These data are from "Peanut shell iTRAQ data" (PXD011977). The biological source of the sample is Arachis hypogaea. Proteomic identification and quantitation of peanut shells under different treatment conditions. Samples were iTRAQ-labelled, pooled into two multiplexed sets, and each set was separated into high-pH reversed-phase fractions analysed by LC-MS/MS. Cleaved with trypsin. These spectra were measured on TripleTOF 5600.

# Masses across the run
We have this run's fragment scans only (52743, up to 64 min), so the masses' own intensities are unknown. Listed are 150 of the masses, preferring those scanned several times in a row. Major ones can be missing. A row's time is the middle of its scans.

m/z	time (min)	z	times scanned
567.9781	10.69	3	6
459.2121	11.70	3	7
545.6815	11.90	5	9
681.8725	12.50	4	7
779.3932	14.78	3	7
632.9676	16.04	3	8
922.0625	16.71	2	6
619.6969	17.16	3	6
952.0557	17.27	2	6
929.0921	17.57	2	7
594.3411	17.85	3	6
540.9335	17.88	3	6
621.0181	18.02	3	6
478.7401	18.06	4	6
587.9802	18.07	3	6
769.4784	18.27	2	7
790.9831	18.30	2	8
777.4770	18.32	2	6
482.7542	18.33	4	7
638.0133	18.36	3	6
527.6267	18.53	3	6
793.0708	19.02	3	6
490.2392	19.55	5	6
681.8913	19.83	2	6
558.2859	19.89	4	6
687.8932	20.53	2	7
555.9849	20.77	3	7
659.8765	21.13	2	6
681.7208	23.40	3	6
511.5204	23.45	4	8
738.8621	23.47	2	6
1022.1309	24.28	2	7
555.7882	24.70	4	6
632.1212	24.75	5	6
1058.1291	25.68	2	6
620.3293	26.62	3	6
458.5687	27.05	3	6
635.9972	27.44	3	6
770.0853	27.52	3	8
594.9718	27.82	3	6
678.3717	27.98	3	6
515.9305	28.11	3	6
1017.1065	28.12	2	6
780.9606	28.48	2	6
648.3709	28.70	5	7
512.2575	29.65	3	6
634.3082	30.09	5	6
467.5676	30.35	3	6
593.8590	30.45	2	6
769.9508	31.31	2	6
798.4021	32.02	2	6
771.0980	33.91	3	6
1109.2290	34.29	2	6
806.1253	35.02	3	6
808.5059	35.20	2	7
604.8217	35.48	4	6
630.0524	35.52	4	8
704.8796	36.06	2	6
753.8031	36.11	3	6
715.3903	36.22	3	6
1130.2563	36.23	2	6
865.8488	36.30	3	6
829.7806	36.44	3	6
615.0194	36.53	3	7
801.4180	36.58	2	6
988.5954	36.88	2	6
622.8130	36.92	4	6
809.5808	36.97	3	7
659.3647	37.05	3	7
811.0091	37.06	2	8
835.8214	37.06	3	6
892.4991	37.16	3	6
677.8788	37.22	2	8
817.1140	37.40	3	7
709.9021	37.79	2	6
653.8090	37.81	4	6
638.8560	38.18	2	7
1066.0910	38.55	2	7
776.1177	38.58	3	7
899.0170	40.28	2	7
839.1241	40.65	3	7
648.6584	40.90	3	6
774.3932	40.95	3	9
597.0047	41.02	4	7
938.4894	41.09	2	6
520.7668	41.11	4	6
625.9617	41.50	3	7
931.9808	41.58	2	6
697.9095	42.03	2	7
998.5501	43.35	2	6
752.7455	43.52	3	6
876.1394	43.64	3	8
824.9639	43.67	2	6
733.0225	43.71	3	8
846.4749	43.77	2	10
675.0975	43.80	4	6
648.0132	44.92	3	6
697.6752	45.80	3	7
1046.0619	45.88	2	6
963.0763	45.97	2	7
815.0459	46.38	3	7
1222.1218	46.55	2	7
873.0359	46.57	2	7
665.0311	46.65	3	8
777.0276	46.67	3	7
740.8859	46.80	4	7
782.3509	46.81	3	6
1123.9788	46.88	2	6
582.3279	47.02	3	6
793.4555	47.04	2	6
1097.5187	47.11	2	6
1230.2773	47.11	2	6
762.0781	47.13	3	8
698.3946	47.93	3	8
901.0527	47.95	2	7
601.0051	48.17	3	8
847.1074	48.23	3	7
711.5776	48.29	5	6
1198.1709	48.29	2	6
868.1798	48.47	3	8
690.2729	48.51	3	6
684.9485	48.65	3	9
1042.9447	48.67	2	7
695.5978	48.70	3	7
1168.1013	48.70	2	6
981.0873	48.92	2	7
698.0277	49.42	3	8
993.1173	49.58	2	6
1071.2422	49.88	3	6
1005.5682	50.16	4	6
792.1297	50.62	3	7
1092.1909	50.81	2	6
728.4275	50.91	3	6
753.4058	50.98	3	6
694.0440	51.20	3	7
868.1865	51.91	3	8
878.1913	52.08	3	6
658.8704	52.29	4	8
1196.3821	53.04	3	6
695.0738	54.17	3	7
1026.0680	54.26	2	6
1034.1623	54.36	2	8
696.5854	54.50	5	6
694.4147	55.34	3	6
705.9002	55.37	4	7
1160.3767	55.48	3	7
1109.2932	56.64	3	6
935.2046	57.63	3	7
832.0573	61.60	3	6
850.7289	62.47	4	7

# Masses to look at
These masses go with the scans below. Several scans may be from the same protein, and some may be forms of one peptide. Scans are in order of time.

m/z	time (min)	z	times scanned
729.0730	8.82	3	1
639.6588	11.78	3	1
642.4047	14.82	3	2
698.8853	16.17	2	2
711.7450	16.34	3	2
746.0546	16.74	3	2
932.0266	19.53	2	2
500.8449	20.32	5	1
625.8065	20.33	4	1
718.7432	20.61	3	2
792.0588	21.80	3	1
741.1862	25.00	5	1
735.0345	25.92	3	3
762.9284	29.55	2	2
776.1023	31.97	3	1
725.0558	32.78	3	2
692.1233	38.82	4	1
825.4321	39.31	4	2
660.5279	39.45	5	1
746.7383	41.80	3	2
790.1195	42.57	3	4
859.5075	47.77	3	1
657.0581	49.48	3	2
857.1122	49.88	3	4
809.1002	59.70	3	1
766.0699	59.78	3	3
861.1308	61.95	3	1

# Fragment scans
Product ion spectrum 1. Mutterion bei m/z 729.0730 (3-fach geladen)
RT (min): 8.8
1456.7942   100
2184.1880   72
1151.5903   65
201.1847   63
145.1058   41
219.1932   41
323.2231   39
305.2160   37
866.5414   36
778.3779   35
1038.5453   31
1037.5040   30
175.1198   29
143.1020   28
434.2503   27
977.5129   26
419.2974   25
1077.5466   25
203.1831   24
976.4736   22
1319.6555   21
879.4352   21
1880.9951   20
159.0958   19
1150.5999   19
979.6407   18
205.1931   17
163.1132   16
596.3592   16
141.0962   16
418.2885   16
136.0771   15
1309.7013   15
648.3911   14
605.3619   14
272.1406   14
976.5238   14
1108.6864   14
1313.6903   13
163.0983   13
Ions assigned: {"y1": 175.1198, "y6": 778.3779, "y7": 879.4352, "y8": 976.4736, "y9": 1077.5466, "y11": 1319.6555, "b1": 434.2503, "b2": 866.5414, "b3": 979.6407, "b4": 1108.6864, "b5++": 605.3619, "y2-NH3": 272.1406, "b5-H2O++": 596.3592, "imm Y": 136.0771}
Peptide call: (+304.21)-EK(+304.21)IETPTPTQYNR (confident)
Source protein: 2-oxoglutarate dehydrogenase, mitochondrial (Ahy_A04g017206, A0A445DAD3)

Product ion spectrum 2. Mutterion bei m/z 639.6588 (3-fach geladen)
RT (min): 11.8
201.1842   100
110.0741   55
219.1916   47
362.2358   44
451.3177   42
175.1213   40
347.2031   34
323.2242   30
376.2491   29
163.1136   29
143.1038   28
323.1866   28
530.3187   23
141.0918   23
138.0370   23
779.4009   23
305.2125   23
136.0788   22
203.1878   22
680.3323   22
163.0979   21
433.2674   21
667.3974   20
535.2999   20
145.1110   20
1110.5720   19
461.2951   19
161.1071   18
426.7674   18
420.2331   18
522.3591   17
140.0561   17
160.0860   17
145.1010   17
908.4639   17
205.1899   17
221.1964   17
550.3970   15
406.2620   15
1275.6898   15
Ions assigned: {"y1": 175.1213, "y3": 347.2031, "y6": 680.3323, "y7": 779.4009, "y8": 908.4639, "b1": 433.2674, "imm H": 110.0741, "cleaved tag": 305.2125}
Peptide call: (+304.21)-QVPDHQEVFADATR (fairly confident)
Source protein: Ran guanine nucleotide release factor (Ahy_B06g081717, A0A444YLP0)

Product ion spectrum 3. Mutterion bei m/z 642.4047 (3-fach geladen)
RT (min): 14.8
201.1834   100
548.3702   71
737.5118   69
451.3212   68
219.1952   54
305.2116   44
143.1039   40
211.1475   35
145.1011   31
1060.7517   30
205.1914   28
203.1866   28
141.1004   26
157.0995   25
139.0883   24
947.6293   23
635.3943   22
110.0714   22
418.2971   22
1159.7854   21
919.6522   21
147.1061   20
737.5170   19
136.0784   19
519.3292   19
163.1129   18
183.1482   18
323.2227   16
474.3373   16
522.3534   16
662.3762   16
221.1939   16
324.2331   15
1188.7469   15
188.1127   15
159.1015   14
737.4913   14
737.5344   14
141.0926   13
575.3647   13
Ions assigned: {"y1": 451.3212, "y2": 548.3702, "y3": 635.3943, "y8": 1188.7469, "b1": 737.5118, "b3++": 474.3373, "b4": 1060.7517, "b5": 1159.7854, "b4-NH3++": 522.3534, "a3": 919.6522, "cleaved tag": 305.2116}
Peptide call: (+304.21)-K(+304.21)PLIVMSPK(+304.21) (confident)
Source protein: 2-oxoglutarate dehydrogenase, mitochondrial (Ahy_A04g017206, A0A445DAD3)

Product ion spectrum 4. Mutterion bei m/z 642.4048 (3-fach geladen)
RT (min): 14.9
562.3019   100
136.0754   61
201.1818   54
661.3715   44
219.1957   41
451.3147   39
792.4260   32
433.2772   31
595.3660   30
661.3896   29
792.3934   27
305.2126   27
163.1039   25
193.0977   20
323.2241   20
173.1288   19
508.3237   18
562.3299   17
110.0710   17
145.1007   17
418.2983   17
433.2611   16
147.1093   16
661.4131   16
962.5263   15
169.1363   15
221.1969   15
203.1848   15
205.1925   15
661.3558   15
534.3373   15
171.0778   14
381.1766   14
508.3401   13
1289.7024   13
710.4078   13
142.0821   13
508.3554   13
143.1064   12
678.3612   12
Ions assigned: {"y1": 451.3147, "y5++": 433.2611, "cleaved tag": 305.2126}
Peptide call: (+304.21)-K(+304.21)PLIVMSPK(+304.21) (tentative)
Source protein: 2-oxoglutarate dehydrogenase, mitochondrial (Ahy_A04g017206, A0A445DAD3), if the peptide is right

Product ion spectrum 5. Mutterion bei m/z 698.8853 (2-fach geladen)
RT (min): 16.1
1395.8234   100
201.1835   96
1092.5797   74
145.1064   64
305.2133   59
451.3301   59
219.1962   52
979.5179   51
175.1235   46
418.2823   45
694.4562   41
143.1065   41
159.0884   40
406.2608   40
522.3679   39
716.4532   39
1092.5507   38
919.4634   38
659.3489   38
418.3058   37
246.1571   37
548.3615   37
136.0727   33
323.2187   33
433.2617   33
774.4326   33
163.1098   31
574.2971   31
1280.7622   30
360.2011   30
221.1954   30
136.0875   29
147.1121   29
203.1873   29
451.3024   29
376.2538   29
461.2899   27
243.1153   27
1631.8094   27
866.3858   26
Ions assigned: {"y2": 246.1571, "y5": 574.2971, "y7": 866.3858, "b3": 694.4562, "cleaved tag": 305.2133}
Peptide call: (+304.21)-LLYEQAEAR (tentative)
Source protein: HotDog ACOT-type domain-containing protein (Ahy_B04g073565, A0A444ZQQ0), if the peptide is right

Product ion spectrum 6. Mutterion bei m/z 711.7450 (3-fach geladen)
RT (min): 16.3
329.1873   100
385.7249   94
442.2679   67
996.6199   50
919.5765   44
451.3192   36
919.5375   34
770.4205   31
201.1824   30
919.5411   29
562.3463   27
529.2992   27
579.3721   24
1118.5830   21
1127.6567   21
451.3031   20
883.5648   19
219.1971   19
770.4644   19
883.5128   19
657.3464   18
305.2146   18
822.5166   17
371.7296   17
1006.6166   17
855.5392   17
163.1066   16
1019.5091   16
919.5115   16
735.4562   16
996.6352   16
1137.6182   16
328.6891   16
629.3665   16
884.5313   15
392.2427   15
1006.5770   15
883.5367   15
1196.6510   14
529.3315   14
Ions assigned: {"y1": 451.3192, "y2": 579.3721, "y4": 735.4562, "y6": 919.5411, "y7": 1006.5770, "y8": 1137.6182, "b1": 392.2427, "b2": 529.2992, "b3++": 329.1873, "b4++": 385.7249, "b5": 883.5367, "b5++": 442.2679, "b6": 996.6199, "b7": 1127.6567, "y2-NH3": 562.3463, "a3": 629.3665}
Peptide call: (+304.21)-SHQLILMSPSGVQK(+304.21) (confident)
Source protein: Probable bifunctional methylthioribulose-1-phosphate dehydratase/enolase-phosphatase E1 (Ahy_B08g092587, A0A444Y4A9)

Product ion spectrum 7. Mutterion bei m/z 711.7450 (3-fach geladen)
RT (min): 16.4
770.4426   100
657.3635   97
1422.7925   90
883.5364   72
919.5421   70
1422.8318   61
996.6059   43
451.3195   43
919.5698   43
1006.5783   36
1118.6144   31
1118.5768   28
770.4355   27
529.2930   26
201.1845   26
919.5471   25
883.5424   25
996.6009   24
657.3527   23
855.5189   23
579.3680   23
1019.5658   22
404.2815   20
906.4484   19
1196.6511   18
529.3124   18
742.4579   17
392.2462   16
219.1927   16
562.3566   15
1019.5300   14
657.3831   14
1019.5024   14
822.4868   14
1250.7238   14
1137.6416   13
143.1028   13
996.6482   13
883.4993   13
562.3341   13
The same precursor as scan 6 and at about the same time. Recurring here: scan 6's b2, b5, b6, y1, y2, y6, y7 and y8.
Ions assigned: {"y1": 451.3195, "y2": 579.3680, "y5": 822.4868, "y6": 919.5471, "y7": 1006.5783, "y8": 1137.6416, "y9": 1250.7238, "b1": 392.2462, "b2": 529.3124, "b3": 657.3635, "b4": 770.4426, "b5": 883.5364, "b6": 996.6059, "y2-NH3": 562.3566, "a4": 742.4579}
Peptide call: (+304.21)-SHQLILMSPSGVQK(+304.21) (confident)
Source protein: Probable bifunctional methylthioribulose-1-phosphate dehydratase/enolase-phosphatase E1 (Ahy_B08g092587, A0A444Y4A9)

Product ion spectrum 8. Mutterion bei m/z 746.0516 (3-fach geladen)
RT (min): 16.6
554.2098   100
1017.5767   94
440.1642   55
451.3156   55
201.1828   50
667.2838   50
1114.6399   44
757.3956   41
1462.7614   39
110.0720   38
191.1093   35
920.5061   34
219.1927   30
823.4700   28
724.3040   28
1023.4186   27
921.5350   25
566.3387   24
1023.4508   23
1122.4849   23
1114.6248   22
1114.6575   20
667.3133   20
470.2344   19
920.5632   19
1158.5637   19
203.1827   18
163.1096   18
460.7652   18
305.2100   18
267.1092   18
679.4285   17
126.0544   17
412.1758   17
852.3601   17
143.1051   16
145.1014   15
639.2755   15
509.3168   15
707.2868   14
Ions assigned: {"y1": 451.3156, "y2": 566.3387, "y3": 679.4285, "y5": 823.4700, "y6++": 460.7652, "y7": 1017.5767, "y8": 1114.6399, "b3": 440.1642, "b4": 554.2098, "b5": 667.2838, "b6": 724.3040, "b7": 852.3601, "b9": 1023.4186, "b10": 1122.4849, "b6-NH3": 707.2868, "int EH": 267.1092, "imm H": 110.0720, "cleaved tag": 305.2100}
Peptide call: (+42.01)-MEHNLGQGNVPPPGSIDK(+304.21) (confident)
Source protein: Histone-lysine N-methyltransferase (Ahy_B06g083715, A0A444YQF6)

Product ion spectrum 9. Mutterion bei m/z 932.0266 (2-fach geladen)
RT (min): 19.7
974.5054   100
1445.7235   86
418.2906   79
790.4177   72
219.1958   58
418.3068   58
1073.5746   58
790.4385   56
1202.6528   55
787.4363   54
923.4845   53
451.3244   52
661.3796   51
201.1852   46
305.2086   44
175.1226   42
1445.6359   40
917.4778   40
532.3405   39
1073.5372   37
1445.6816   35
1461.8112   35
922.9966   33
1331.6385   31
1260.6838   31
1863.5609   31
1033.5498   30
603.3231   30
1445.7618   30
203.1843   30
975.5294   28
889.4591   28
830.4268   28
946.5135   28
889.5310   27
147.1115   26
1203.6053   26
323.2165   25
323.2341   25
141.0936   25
Ions assigned: {"y1": 451.3244, "y7": 1202.6528, "y9": 1445.7618, "b1": 418.2906, "b2": 532.3405, "b3": 661.3796, "b4": 790.4177, "cleaved tag": 305.2086}
Peptide call: (+304.21)-LNEEFFSQLK(+304.21) (tentative)
Source protein: Uncharacterized protein (Ahy_A05g025846, A0A445D9S4), if the peptide is right

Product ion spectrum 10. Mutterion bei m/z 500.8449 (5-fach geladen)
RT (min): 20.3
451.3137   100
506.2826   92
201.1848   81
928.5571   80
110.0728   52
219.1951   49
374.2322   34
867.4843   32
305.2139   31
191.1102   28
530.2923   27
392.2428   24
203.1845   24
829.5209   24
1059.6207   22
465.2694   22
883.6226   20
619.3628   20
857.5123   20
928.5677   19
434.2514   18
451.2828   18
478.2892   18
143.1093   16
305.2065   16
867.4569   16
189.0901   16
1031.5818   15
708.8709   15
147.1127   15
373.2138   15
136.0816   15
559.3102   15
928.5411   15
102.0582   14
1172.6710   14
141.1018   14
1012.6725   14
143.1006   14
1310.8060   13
Ions assigned: {"y1": 451.3137, "y5": 867.4843, "y5++": 434.2514, "b1": 392.2428, "b2": 506.2826, "b3": 619.3628, "a2": 478.2892, "imm H": 110.0728}
Peptide call: (+304.21)-SNLSEFDDVQGHPGFDK(+304.21) (fairly confident)
Source protein: 2-oxoglutarate dehydrogenase, mitochondrial (Ahy_A04g017206, A0A445DAD3)

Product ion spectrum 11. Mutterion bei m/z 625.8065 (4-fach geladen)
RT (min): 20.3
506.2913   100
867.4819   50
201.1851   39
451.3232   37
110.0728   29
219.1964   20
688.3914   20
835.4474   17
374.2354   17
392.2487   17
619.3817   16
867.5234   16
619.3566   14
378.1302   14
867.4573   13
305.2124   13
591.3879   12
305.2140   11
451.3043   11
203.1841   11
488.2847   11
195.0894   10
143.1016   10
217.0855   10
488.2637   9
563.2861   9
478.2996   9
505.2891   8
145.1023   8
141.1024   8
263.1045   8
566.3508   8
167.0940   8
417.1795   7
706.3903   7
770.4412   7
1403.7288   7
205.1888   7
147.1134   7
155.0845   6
Same neutral mass as scan 10, at another charge and at about the same time. Shared peaks include that scan's b1, b2, y1 and y5.
Ions assigned: {"y1": 451.3232, "y2": 566.3508, "y4": 770.4412, "y5": 867.4819, "y10": 1403.7288, "b1": 392.2487, "b2": 506.2913, "b3": 619.3817, "b5": 835.4474, "b2-H2O": 488.2847, "b4-H2O": 688.3914, "a2": 478.2996, "a3": 591.3879, "int PG": 155.0845, "int GH-CO": 167.0940, "int GH": 195.0894, "int SE": 217.0855, "int FD": 263.1045, "int FDD": 378.1302, "int PGFD": 417.1795, "imm H": 110.0728, "cleaved tag": 305.2140}
Peptide call: (+304.21)-SNLSEFDDVQGHPGFDK(+304.21) (confident)
Source protein: 2-oxoglutarate dehydrogenase, mitochondrial (Ahy_A04g017206, A0A445DAD3)

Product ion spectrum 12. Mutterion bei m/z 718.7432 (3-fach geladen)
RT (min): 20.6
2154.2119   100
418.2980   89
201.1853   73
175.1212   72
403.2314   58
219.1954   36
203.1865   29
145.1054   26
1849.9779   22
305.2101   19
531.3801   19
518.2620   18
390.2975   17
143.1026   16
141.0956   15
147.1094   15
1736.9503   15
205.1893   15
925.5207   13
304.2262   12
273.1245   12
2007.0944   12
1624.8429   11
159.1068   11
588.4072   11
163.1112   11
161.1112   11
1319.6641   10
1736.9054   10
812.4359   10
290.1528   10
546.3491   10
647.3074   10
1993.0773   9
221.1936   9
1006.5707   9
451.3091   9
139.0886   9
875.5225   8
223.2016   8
Ions assigned: {"y1": 175.1212, "y2": 290.1528, "y3": 403.2314, "y4": 518.2620, "y5": 647.3074, "y12++": 812.4359, "y13": 1736.9503, "b1": 418.2980, "b2": 531.3801, "b3": 588.4072, "b6": 875.5225, "y2-NH3": 273.1245}
Peptide call: (+304.21)-LLGTGEVTK(+304.21)EDIDR (confident)
Source protein: 2-oxoglutarate dehydrogenase, mitochondrial (Ahy_A04g017206, A0A445DAD3)

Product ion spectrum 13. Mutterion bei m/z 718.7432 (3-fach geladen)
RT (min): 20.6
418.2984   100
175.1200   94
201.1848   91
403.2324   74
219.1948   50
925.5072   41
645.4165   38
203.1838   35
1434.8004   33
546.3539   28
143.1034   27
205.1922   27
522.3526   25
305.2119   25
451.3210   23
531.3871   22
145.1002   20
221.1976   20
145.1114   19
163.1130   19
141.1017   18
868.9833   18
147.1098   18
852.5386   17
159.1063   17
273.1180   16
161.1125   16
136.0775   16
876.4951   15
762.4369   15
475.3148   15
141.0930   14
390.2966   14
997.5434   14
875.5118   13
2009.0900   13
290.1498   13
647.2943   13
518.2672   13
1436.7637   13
Same precursor as scan 12 and at about the same time. The peaks in common include scan 12's b1, b2, b6, y1, y2, y3, y4 and y5.
Ions assigned: {"y1": 175.1200, "y2": 290.1498, "y3": 403.2324, "y4": 518.2672, "y5": 647.2943, "y13++": 868.9833, "b1": 418.2984, "b2": 531.3871, "b6": 875.5118, "b11++": 876.4951, "y2-NH3": 273.1180, "a1": 390.2966, "cleaved tag": 305.2119}
Peptide call: (+304.21)-LLGTGEVTK(+304.21)EDIDR (confident)
Source protein: 2-oxoglutarate dehydrogenase, mitochondrial (Ahy_A04g017206, A0A445DAD3)

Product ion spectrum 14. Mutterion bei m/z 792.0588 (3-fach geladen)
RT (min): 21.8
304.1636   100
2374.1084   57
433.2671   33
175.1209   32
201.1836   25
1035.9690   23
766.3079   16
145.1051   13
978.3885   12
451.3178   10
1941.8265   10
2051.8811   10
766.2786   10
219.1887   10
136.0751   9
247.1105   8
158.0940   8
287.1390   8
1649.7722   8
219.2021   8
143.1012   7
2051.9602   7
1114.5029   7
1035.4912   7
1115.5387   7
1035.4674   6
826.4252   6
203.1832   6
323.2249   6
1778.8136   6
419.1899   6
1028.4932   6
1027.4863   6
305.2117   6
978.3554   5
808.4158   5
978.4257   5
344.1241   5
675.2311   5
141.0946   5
Ions assigned: {"y1": 175.1209, "y2": 304.1636, "y3": 419.1899, "y6": 766.3079, "y8": 978.3885, "y14": 1649.7722, "y15": 1778.8136, "b4": 826.4252, "y1-NH3": 158.0940, "y2-NH3": 287.1390, "b4-H2O": 808.4158, "b15-NH3++": 1027.4863, "int PDMSED": 675.2311, "imm Y": 136.0751, "cleaved tag": 305.2117}
Peptide call: (+304.21)-QYETMAVLRPDMSEDER (confident)
Source protein: 30S ribosomal protein S6 alpha (Ahy_A03g013275, A0A445DV31)

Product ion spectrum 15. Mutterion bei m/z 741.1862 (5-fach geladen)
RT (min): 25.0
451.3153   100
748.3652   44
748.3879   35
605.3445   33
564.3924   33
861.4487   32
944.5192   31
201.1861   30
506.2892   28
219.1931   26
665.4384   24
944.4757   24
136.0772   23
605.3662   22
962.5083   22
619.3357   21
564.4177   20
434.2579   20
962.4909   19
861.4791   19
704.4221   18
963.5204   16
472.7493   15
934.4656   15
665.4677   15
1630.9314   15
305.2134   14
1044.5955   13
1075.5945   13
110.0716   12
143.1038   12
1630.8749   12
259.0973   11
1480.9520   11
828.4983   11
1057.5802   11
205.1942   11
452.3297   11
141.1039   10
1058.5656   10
Ions assigned: {"y1": 451.3153, "y2": 564.3924, "y12": 1630.9314, "b2": 506.2892, "b3": 605.3662, "b4": 704.4221, "b6": 934.4656, "imm H": 110.0716, "imm Y": 136.0772, "cleaved tag": 305.2134}
Peptide call: (+304.21)-SNVVDDM(+15.99)VNSN(+0.98)GILYEPGEHPDHVVVIK(+304.21) (tentative) / (+304.21)-SNVVDDM(+15.99)VNSNGILYEPGEHPDHVVVIK(+304.21) selected as M+1 (doubtful) / (+304.21)-SNVVDDM(+15.99)VN(+0.98)SNGILYEPGEHPDHVVVIK(+304.21) (doubtful)
Deamidation and a 13C precursor both add about 1 Da.
Source protein: inositol-3-phosphate synthase (Ahy_A03g011898, A0A444ZX63)

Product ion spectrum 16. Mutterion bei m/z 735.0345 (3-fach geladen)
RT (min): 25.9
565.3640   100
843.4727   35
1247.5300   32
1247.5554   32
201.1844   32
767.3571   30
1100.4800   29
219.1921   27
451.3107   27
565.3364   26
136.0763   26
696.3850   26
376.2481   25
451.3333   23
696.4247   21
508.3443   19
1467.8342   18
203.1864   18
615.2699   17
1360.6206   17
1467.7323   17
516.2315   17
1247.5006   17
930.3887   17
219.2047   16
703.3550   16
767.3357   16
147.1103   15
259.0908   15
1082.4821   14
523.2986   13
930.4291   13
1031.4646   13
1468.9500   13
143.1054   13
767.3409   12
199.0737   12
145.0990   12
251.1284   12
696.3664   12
Ions assigned: {"y1": 451.3107, "y2": 508.3443, "y3": 565.3640, "y5": 843.4727, "b1": 376.2481, "b4": 767.3571, "b5": 930.4291, "b6": 1031.4646, "b8": 1247.5300, "b9": 1360.6206, "b4-CH4SO": 703.3550, "b7-H2O": 1100.4800, "imm Y": 136.0763}
Peptide call: (+304.21)-AM(+15.99)DEYTSEIFMGGK(+304.21) (confident)
Source protein: inositol-3-phosphate synthase (Ahy_A03g011898, A0A444ZX63)

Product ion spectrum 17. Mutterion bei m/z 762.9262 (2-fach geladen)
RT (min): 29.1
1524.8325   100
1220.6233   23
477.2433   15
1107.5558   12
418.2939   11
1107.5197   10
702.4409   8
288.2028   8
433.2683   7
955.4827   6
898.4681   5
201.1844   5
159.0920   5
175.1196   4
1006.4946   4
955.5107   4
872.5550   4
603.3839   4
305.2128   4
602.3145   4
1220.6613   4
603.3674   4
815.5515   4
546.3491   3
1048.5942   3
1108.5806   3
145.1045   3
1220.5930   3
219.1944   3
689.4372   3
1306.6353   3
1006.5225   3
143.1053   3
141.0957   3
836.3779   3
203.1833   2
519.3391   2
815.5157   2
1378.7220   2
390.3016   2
Ions assigned: {"y1": 175.1196, "y4": 477.2433, "y7": 836.3779, "y9": 1006.4946, "y10": 1107.5558, "b1": 418.2939, "b2": 519.3391, "b4": 689.4372, "b7": 1048.5942, "a1": 390.3016, "precursor": 1524.8325, "cleaved tag": 305.2128}
Peptide call: (+304.21)-LTGLMLDNTSR (confident)
Source protein: Enoyl reductase (ER) domain-containing protein (Ahy_B03g067565, A0A445A786)

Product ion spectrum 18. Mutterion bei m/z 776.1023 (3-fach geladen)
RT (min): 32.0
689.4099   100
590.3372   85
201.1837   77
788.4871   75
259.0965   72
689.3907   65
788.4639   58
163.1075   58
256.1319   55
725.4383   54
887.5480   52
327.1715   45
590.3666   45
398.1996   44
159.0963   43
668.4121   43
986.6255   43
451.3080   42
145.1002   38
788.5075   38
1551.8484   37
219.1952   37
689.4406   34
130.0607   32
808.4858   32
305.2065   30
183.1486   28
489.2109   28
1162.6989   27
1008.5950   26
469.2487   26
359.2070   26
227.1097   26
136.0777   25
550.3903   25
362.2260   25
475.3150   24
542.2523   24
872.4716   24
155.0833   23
Ions assigned: {"y3": 359.2070, "y6": 668.4121, "y7": 725.4383, "y8": 872.4716, "b2": 475.3150, "b3": 590.3372, "b4": 689.4099, "b5": 788.4871, "b6": 887.5480, "b7": 986.6255, "y10-CH4SO": 1008.5950, "int PGT": 256.1319}
Peptide call: (+304.21)-GLDVVVVNPGTVM(+15.99)GPVISPR (confident)
Source protein: NAD-dependent epimerase/dehydratase domain-containing protein (Ahy_B07g087064, A0A444YB57)

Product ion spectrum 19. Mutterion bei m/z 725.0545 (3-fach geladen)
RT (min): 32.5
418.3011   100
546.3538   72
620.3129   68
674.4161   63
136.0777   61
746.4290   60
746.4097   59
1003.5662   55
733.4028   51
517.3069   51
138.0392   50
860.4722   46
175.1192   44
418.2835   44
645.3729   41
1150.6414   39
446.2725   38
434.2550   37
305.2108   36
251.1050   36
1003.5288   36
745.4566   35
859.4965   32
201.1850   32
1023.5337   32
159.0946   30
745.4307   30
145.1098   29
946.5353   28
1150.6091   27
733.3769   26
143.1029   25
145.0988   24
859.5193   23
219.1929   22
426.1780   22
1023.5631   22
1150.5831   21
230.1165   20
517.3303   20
Ions assigned: {"y1": 175.1192, "y4": 446.2725, "y5": 517.3069, "y6": 645.3729, "y7": 746.4097, "y8": 859.4965, "y9": 946.5353, "y10": 1003.5662, "y11": 1150.6091, "b1": 418.3011, "b2": 546.3538, "b3": 674.4161, "b4": 745.4566, "b5": 860.4722, "b6": 1023.5337, "imm Y": 136.0777, "cleaved tag": 305.2108}
Peptide call: (+304.21)-IQQAN(+0.98)YFGSLTQASAIR (fairly confident)
Source protein: inositol-3-phosphate synthase (Ahy_A03g011898, A0A444ZX63)

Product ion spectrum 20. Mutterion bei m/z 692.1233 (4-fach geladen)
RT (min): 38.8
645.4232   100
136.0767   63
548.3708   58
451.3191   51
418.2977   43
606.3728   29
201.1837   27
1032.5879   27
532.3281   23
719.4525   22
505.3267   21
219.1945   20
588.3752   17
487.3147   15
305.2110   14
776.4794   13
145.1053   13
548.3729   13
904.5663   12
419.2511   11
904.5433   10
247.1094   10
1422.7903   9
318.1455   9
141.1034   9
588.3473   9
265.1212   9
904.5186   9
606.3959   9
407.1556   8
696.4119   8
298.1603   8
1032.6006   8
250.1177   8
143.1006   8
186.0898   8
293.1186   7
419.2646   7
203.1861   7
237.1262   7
Ions assigned: {"y1": 451.3191, "y2": 548.3708, "y3": 645.4232, "b1": 418.2977, "b2": 505.3267, "b3": 606.3728, "b4": 719.4525, "b5": 776.4794, "b6": 904.5433, "b7": 1032.6006, "b10": 1422.7903, "b2-H2O": 487.3147, "b3-H2O": 588.3752, "int NYE": 407.1556, "imm Y": 136.0767, "cleaved tag": 305.2110}
Peptide call: (+304.21)-LSTLGQQINYEAYTYAPPK(+304.21) (confident)
Source protein: Thylakoid lumenal 29 kDa protein, chloroplastic (Ahy_B07g086175, A0A444Y967)

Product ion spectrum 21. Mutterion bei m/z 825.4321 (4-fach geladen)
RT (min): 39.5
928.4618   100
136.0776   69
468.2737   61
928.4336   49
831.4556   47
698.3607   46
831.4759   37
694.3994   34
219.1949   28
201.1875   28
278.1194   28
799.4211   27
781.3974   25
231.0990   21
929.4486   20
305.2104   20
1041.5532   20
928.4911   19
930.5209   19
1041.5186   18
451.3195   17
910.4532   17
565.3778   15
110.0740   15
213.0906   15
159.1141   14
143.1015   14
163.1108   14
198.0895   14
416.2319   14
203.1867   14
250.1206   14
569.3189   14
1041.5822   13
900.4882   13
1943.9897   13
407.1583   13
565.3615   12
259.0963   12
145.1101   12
Ions assigned: {"y1": 451.3195, "y2": 565.3615, "y3": 694.3994, "y4": 831.4556, "y4++": 416.2319, "y5": 930.5209, "y13": 1943.9897, "b1": 468.2737, "b2": 569.3189, "b3": 698.3607, "b4": 799.4211, "b5": 928.4618, "b6": 1041.5532, "b4-H2O": 781.3974, "b5-H2O": 910.4532, "imm H": 110.0740, "imm Y": 136.0776, "cleaved tag": 305.2104}
Peptide call: (+304.21)-YTETEIQSVYNYETTELVHENK(+304.21) (confident)
Source protein: inositol-3-phosphate synthase (Ahy_A03g011898, A0A444ZX63)

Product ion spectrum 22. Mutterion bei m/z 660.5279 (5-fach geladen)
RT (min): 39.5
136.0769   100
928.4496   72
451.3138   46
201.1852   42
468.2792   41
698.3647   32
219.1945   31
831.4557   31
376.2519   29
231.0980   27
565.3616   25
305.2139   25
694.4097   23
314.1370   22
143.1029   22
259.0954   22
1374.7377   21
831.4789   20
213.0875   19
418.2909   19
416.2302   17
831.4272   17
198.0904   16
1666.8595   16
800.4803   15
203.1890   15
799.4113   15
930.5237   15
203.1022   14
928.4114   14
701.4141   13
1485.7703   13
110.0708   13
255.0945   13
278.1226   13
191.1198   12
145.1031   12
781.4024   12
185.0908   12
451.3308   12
The same neutral mass as scan 21, at another charge and at about the same time. Recurring here: scan 21's b4, b5, y1, y2, y3, y4, y4++ and y5.
Ions assigned: {"y1": 451.3138, "y2": 565.3616, "y3": 694.4097, "y4": 831.4557, "y4++": 416.2302, "y5": 930.5237, "y9": 1374.7377, "y11": 1666.8595, "b1": 468.2792, "b3": 698.3647, "b4": 799.4113, "b5": 928.4496, "y10-H2O": 1485.7703, "b4-H2O": 781.4024, "int TT-H2O": 185.0908, "int TT": 203.1022, "int TE-H2O": 213.0875, "int TE": 231.0980, "imm H": 110.0708, "imm Y": 136.0769}
Peptide call: (+304.21)-YTETEIQSVYNYETTELVHENK(+304.21) (confident)
Source protein: inositol-3-phosphate synthase (Ahy_A03g011898, A0A444ZX63)

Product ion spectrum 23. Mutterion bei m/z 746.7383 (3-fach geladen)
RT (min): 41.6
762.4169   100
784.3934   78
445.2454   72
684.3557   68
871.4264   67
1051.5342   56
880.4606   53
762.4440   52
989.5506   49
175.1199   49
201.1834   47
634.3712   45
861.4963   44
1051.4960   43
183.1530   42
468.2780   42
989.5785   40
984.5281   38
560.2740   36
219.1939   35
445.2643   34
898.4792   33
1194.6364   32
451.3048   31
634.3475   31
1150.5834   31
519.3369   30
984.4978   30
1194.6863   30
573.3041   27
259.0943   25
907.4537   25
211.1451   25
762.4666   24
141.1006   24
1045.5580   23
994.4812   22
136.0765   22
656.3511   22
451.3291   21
Ions assigned: {"y1": 175.1199, "y4": 445.2454, "y5": 560.2740, "y8": 907.4537, "y9": 994.4812, "y10": 1051.5342, "y11": 1150.5834, "b2": 519.3369, "b3": 634.3712, "b4": 762.4169, "b5": 861.4963, "b6": 989.5506}
Peptide call: (+304.21)-TIDQVQVVGSSFLDAAQR (confident)
Source protein: Rhodanese domain-containing protein (Ahy_A01g000286, A0A445EJR8)
Likely also present: (+304.21)-YSEITFPILSPNPATER/3 at m/z 747.07, with y7 784.3934, y8 871.4264, b5 898.4792, y9 984.4978, y11 1194.6364

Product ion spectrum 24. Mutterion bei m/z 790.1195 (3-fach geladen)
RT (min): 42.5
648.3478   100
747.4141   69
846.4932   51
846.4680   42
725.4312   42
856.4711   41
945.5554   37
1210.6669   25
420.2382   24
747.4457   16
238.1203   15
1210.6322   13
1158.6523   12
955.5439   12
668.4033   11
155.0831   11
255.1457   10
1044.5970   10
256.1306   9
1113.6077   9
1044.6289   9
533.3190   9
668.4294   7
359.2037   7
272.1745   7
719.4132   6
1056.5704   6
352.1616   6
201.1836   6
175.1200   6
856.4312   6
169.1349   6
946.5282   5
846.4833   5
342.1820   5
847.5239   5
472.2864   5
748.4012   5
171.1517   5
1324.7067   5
Ions assigned: {"y1": 175.1200, "y2": 272.1745, "y3": 359.2037, "y4": 472.2864, "y6": 668.4033, "y7": 725.4312, "y8": 856.4711, "y9": 955.5439, "y10": 1056.5704, "y11": 1113.6077, "y12": 1210.6669, "y13": 1324.7067, "b1": 420.2382, "b2": 533.3190, "b3": 648.3478, "b4": 747.4141, "b5": 846.4833, "b6": 945.5554, "b7": 1044.6289, "b8": 1158.6523, "y2-NH3": 255.1457, "y3-NH3": 342.1820, "int PG": 155.0831, "int PGT-H2O": 238.1203, "int PGT": 256.1306}
Peptide call: (+304.21)-DLDVVVVNPGTVMGPVISPR (confident)
Source protein: a variant or close relative of NAD-dependent epimerase/dehydratase domain-containing protein (Ahy_B07g087064, A0A444YB57)

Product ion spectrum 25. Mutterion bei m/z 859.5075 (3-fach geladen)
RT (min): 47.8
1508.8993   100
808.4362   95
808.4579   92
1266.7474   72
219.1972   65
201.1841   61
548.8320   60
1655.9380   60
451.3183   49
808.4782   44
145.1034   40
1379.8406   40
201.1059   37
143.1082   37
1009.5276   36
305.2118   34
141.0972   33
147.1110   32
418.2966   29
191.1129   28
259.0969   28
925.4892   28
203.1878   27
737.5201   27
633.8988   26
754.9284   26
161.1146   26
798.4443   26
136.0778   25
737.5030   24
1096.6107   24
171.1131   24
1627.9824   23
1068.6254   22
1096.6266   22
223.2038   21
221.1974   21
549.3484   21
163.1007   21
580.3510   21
Ions assigned: {"y1": 451.3183, "y2": 580.3510, "y4": 808.4579, "y6": 1068.6254, "y11++": 798.4443, "b1": 737.5201, "b4++": 548.8320, "b6": 1266.7474, "b6++": 633.8988, "b7": 1379.8406, "b8": 1508.8993, "b9": 1655.9380, "a9": 1627.9824, "cleaved tag": 305.2118}
Peptide call: (+304.21)-K(+304.21)LMDLGLEFIPMEK(+304.21) (confident)
Source protein: NAD-dependent epimerase/dehydratase domain-containing protein (Ahy_B07g087064, A0A444YB57)

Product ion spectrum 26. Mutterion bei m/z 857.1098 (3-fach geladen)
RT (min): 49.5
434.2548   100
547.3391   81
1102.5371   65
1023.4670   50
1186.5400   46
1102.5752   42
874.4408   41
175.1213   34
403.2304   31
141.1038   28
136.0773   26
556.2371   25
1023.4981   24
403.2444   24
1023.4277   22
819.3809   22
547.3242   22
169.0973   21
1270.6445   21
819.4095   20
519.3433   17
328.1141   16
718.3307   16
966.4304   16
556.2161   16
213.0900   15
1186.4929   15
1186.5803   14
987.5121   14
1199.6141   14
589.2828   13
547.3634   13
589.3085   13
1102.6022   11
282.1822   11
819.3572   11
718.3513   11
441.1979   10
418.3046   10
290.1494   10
Ions assigned: {"y1": 175.1213, "y2": 290.1494, "y3": 403.2304, "y5": 589.2828, "y6": 718.3307, "y7": 819.3809, "y9": 1023.4670, "y10": 1186.5400, "b1": 434.2548, "b2": 547.3391, "b5": 874.4408, "b6": 987.5121, "b7": 1102.5752, "b8": 1199.6141, "b9": 1270.6445, "a2": 519.3433, "int PA-CO": 141.1038, "int PA": 169.0973, "int PAL": 282.1822, "int PDD": 328.1141, "int IPDD": 441.1979, "imm Y": 136.0773}
Peptide call: (+304.21)-EIPDDLDPALYGFTEADLDR (confident)
Source protein: 2-oxoglutarate dehydrogenase, mitochondrial (Ahy_A04g017206, A0A445DAD3)

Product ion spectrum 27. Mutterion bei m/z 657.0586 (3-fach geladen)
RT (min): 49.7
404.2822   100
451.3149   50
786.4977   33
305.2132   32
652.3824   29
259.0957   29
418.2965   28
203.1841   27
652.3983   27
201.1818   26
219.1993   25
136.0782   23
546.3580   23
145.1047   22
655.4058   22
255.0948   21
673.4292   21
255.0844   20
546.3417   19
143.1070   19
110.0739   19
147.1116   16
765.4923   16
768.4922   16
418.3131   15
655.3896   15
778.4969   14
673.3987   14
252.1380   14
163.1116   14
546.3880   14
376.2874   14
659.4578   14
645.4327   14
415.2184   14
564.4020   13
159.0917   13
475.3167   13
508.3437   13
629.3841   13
Ions assigned: {"y1": 451.3149, "y2": 508.3437, "y4": 652.3983, "y5": 765.4923, "b1": 404.2822, "b4": 673.4292, "b5": 786.4977, "b4-H2O": 655.4058, "b5-H2O": 768.4922, "a1": 376.2874, "a4": 645.4327, "cleaved tag": 305.2132}
Peptide call: (+304.21)-VPATIITGFLGSGK(+304.21) (confident)
Source protein: COBW domain-containing protein (DS421_19g669360, A0A6B9VBU7)

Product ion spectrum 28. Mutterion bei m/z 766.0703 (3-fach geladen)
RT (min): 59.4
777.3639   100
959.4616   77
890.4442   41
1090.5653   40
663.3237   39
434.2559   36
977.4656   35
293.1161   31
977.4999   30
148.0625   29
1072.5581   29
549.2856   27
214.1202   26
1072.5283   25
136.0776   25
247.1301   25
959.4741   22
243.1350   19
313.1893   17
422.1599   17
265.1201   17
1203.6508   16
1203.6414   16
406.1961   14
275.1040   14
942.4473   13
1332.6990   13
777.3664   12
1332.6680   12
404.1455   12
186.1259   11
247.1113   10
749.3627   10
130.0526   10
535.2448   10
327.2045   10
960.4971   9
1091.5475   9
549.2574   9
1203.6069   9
Ions assigned: {"y1": 148.0625, "y2": 247.1301, "b1": 434.2559, "b2": 549.2856, "b3": 663.3237, "b4": 777.3664, "b5": 890.4442, "b6": 977.4999, "b7": 1090.5653, "b8": 1203.6508, "b9": 1332.6990, "b6-H2O": 959.4741, "b7-H2O": 1072.5581, "int VN-CO": 186.1259, "int VN": 214.1202, "int IE": 243.1350, "int EY-CO": 265.1201, "int EY-H2O": 275.1040, "int EY": 293.1161, "int VNV": 313.1893, "int LVN": 327.2045, "int EYE-H2O": 404.1455, "int IEY": 406.1961, "int EYE": 422.1599, "int IEYE": 535.2448, "imm Y": 136.0776}
Peptide call: (+304.21)-EDNNLSLIEYELVNVVE (confident)
Source protein: Single-stranded DNA binding protein Ssb-like OB fold domain-containing protein (Ahy_A03g011090, A0A445DPJ7)

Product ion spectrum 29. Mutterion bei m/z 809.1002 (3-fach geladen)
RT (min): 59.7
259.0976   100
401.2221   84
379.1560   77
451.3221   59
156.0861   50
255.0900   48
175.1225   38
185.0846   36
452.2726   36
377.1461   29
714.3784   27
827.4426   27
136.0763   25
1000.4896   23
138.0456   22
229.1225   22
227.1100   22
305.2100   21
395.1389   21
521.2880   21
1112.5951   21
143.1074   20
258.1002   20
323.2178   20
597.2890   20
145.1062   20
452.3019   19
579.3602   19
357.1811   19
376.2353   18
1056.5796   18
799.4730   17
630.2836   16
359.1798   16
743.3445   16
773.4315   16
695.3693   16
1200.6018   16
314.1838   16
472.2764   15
Ions assigned: {"y3": 401.2221, "y5": 630.2836, "y10": 1200.6018, "b1": 452.2726, "b3": 714.3784, "b7": 1112.5951}
Peptide call: (+304.21)-FFDILDGLTVEQINDPER (fairly confident)
Source protein: XS domain-containing protein (Ahy_A02g009291, A0A445EGM7)

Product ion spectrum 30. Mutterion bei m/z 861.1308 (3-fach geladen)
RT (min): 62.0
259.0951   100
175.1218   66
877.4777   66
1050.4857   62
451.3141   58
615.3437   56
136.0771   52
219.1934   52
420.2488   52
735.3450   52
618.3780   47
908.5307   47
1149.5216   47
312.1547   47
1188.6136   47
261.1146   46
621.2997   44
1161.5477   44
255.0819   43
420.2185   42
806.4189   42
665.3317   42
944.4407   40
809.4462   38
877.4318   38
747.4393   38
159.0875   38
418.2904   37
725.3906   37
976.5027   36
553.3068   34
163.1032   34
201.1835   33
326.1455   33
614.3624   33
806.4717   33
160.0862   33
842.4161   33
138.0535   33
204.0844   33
Ions assigned: {"y1": 175.1218, "y5": 621.2997, "y6": 735.3450, "y8": 1050.4857, "y9": 1149.5216, "b3": 618.3780, "b6": 877.4777, "b9-H2O": 1188.6136}
Peptide call: (+304.21)-ALEMGAVETLIVWENLDMSR (fairly confident)
Source protein: eRF1/Pelota-like N-terminal domain-containing protein (Ahy_A05g022579, A0A445D0X9)

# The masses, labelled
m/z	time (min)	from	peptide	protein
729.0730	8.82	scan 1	(+304.21)-EK(+304.21)IETPTPTQYNR	2-oxoglutarate dehydrogenase, mitochondrial (A0A445DAD3)
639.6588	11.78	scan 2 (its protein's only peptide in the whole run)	(+304.21)-QVPDHQEVFADATR	Ran guanine nucleotide release factor (A0A444YLP0) (rests on one peptide)
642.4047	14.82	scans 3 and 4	(+304.21)-K(+304.21)PLIVMSPK(+304.21)	2-oxoglutarate dehydrogenase, mitochondrial (A0A445DAD3)
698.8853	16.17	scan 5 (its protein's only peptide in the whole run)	(+304.21)-LLYEQAEAR (uncertain)	HotDog ACOT-type domain-containing protein (A0A444ZQQ0), if the peptide is right (rests on one peptide)
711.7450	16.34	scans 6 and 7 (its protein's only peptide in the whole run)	(+304.21)-SHQLILMSPSGVQK(+304.21)	Probable bifunctional methylthioribulose-1-phosphate dehydratase/enolase-phosphatase E1 (A0A444Y4A9) (rests on one peptide)
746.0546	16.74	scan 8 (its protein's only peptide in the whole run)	(+42.01)-MEHNLGQGNVPPPGSIDK(+304.21)	Histone-lysine N-methyltransferase (A0A444YQF6) (rests on one peptide)
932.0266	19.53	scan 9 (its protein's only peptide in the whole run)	(+304.21)-LNEEFFSQLK(+304.21) (uncertain)	Uncharacterized protein (A0A445D9S4), if the peptide is right (rests on one peptide)
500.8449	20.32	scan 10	(+304.21)-SNLSEFDDVQGHPGFDK(+304.21)	2-oxoglutarate dehydrogenase, mitochondrial (A0A445DAD3)
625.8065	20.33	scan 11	(+304.21)-SNLSEFDDVQGHPGFDK(+304.21)	2-oxoglutarate dehydrogenase, mitochondrial (A0A445DAD3)
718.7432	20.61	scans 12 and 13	(+304.21)-LLGTGEVTK(+304.21)EDIDR	2-oxoglutarate dehydrogenase, mitochondrial (A0A445DAD3)
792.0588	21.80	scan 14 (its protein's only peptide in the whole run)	(+304.21)-QYETMAVLRPDMSEDER	30S ribosomal protein S6 alpha (A0A445DV31) (rests on one peptide)
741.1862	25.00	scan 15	(+304.21)-SNVVDDM(+15.99)VNSN(+0.98)GILYEPGEHPDHVVVIK(+304.21) (uncertain)	inositol-3-phosphate synthase (A0A444ZX63)
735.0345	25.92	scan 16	(+304.21)-AM(+15.99)DEYTSEIFMGGK(+304.21)	inositol-3-phosphate synthase (A0A444ZX63)
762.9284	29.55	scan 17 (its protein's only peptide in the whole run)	(+304.21)-LTGLMLDNTSR	Enoyl reductase (ER) domain-containing protein (A0A445A786) (rests on one peptide)
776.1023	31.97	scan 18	(+304.21)-GLDVVVVNPGTVM(+15.99)GPVISPR	NAD-dependent epimerase/dehydratase domain-containing protein (A0A444YB57)
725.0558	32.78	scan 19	(+304.21)-IQQAN(+0.98)YFGSLTQASAIR	inositol-3-phosphate synthase (A0A444ZX63)
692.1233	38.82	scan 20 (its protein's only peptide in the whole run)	(+304.21)-LSTLGQQINYEAYTYAPPK(+304.21)	Thylakoid lumenal 29 kDa protein, chloroplastic (A0A444Y967) (rests on one peptide)
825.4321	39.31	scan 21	(+304.21)-YTETEIQSVYNYETTELVHENK(+304.21)	inositol-3-phosphate synthase (A0A444ZX63)
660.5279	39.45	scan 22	(+304.21)-YTETEIQSVYNYETTELVHENK(+304.21)	inositol-3-phosphate synthase (A0A444ZX63)
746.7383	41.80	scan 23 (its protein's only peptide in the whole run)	(+304.21)-TIDQVQVVGSSFLDAAQR	Rhodanese domain-containing protein (A0A445EJR8) (rests on one peptide)
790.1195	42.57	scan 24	(+304.21)-DLDVVVVNPGTVMGPVISPR	a variant or close relative of NAD-dependent epimerase/dehydratase domain-containing protein (A0A444YB57)
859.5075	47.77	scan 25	(+304.21)-K(+304.21)LMDLGLEFIPMEK(+304.21)	NAD-dependent epimerase/dehydratase domain-containing protein (A0A444YB57)
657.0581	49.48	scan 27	(+304.21)-VPATIITGFLGSGK(+304.21)	COBW domain-containing protein (A0A6B9VBU7)
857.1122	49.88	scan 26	(+304.21)-EIPDDLDPALYGFTEADLDR	2-oxoglutarate dehydrogenase, mitochondrial (A0A445DAD3)
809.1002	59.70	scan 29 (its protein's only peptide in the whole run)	(+304.21)-FFDILDGLTVEQINDPER	XS domain-containing protein (A0A445EGM7) (rests on one peptide)
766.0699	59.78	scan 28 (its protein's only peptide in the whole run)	(+304.21)-EDNNLSLIEYELVNVVE	Single-stranded DNA binding protein Ssb-like OB fold domain-containing protein (A0A445DPJ7) (rests on one peptide)
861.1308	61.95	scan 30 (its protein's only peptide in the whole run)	(+304.21)-ALEMGAVETLIVWENLDMSR	eRF1/Pelota-like N-terminal domain-containing protein (A0A445D0X9) (rests on one peptide)

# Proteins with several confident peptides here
- Scans 1, 3, 10, 11, 12, 13 and 26: 5 peptides of 2-oxoglutarate dehydrogenase, mitochondrial (Ahy_A04g017206, A0A445DAD3). These scans cover residues 156-175, 230-242, 542-555, 866-874 and 884-900 of its 1051 residues. Scan 4 may belong here too.
- Scans 15, 16, 19, 21 and 22: 4 peptides of inositol-3-phosphate synthase (Ahy_A03g011898, A0A444ZX63). These scans cover residues 15-36, 96-112, 360-387 and 398-411 of its 510 residues.
- Scans 18, 24 and 25: 3 peptides of NAD-dependent epimerase/dehydratase domain-containing protein (Ahy_B07g087064, A0A444YB57) or of its close relatives.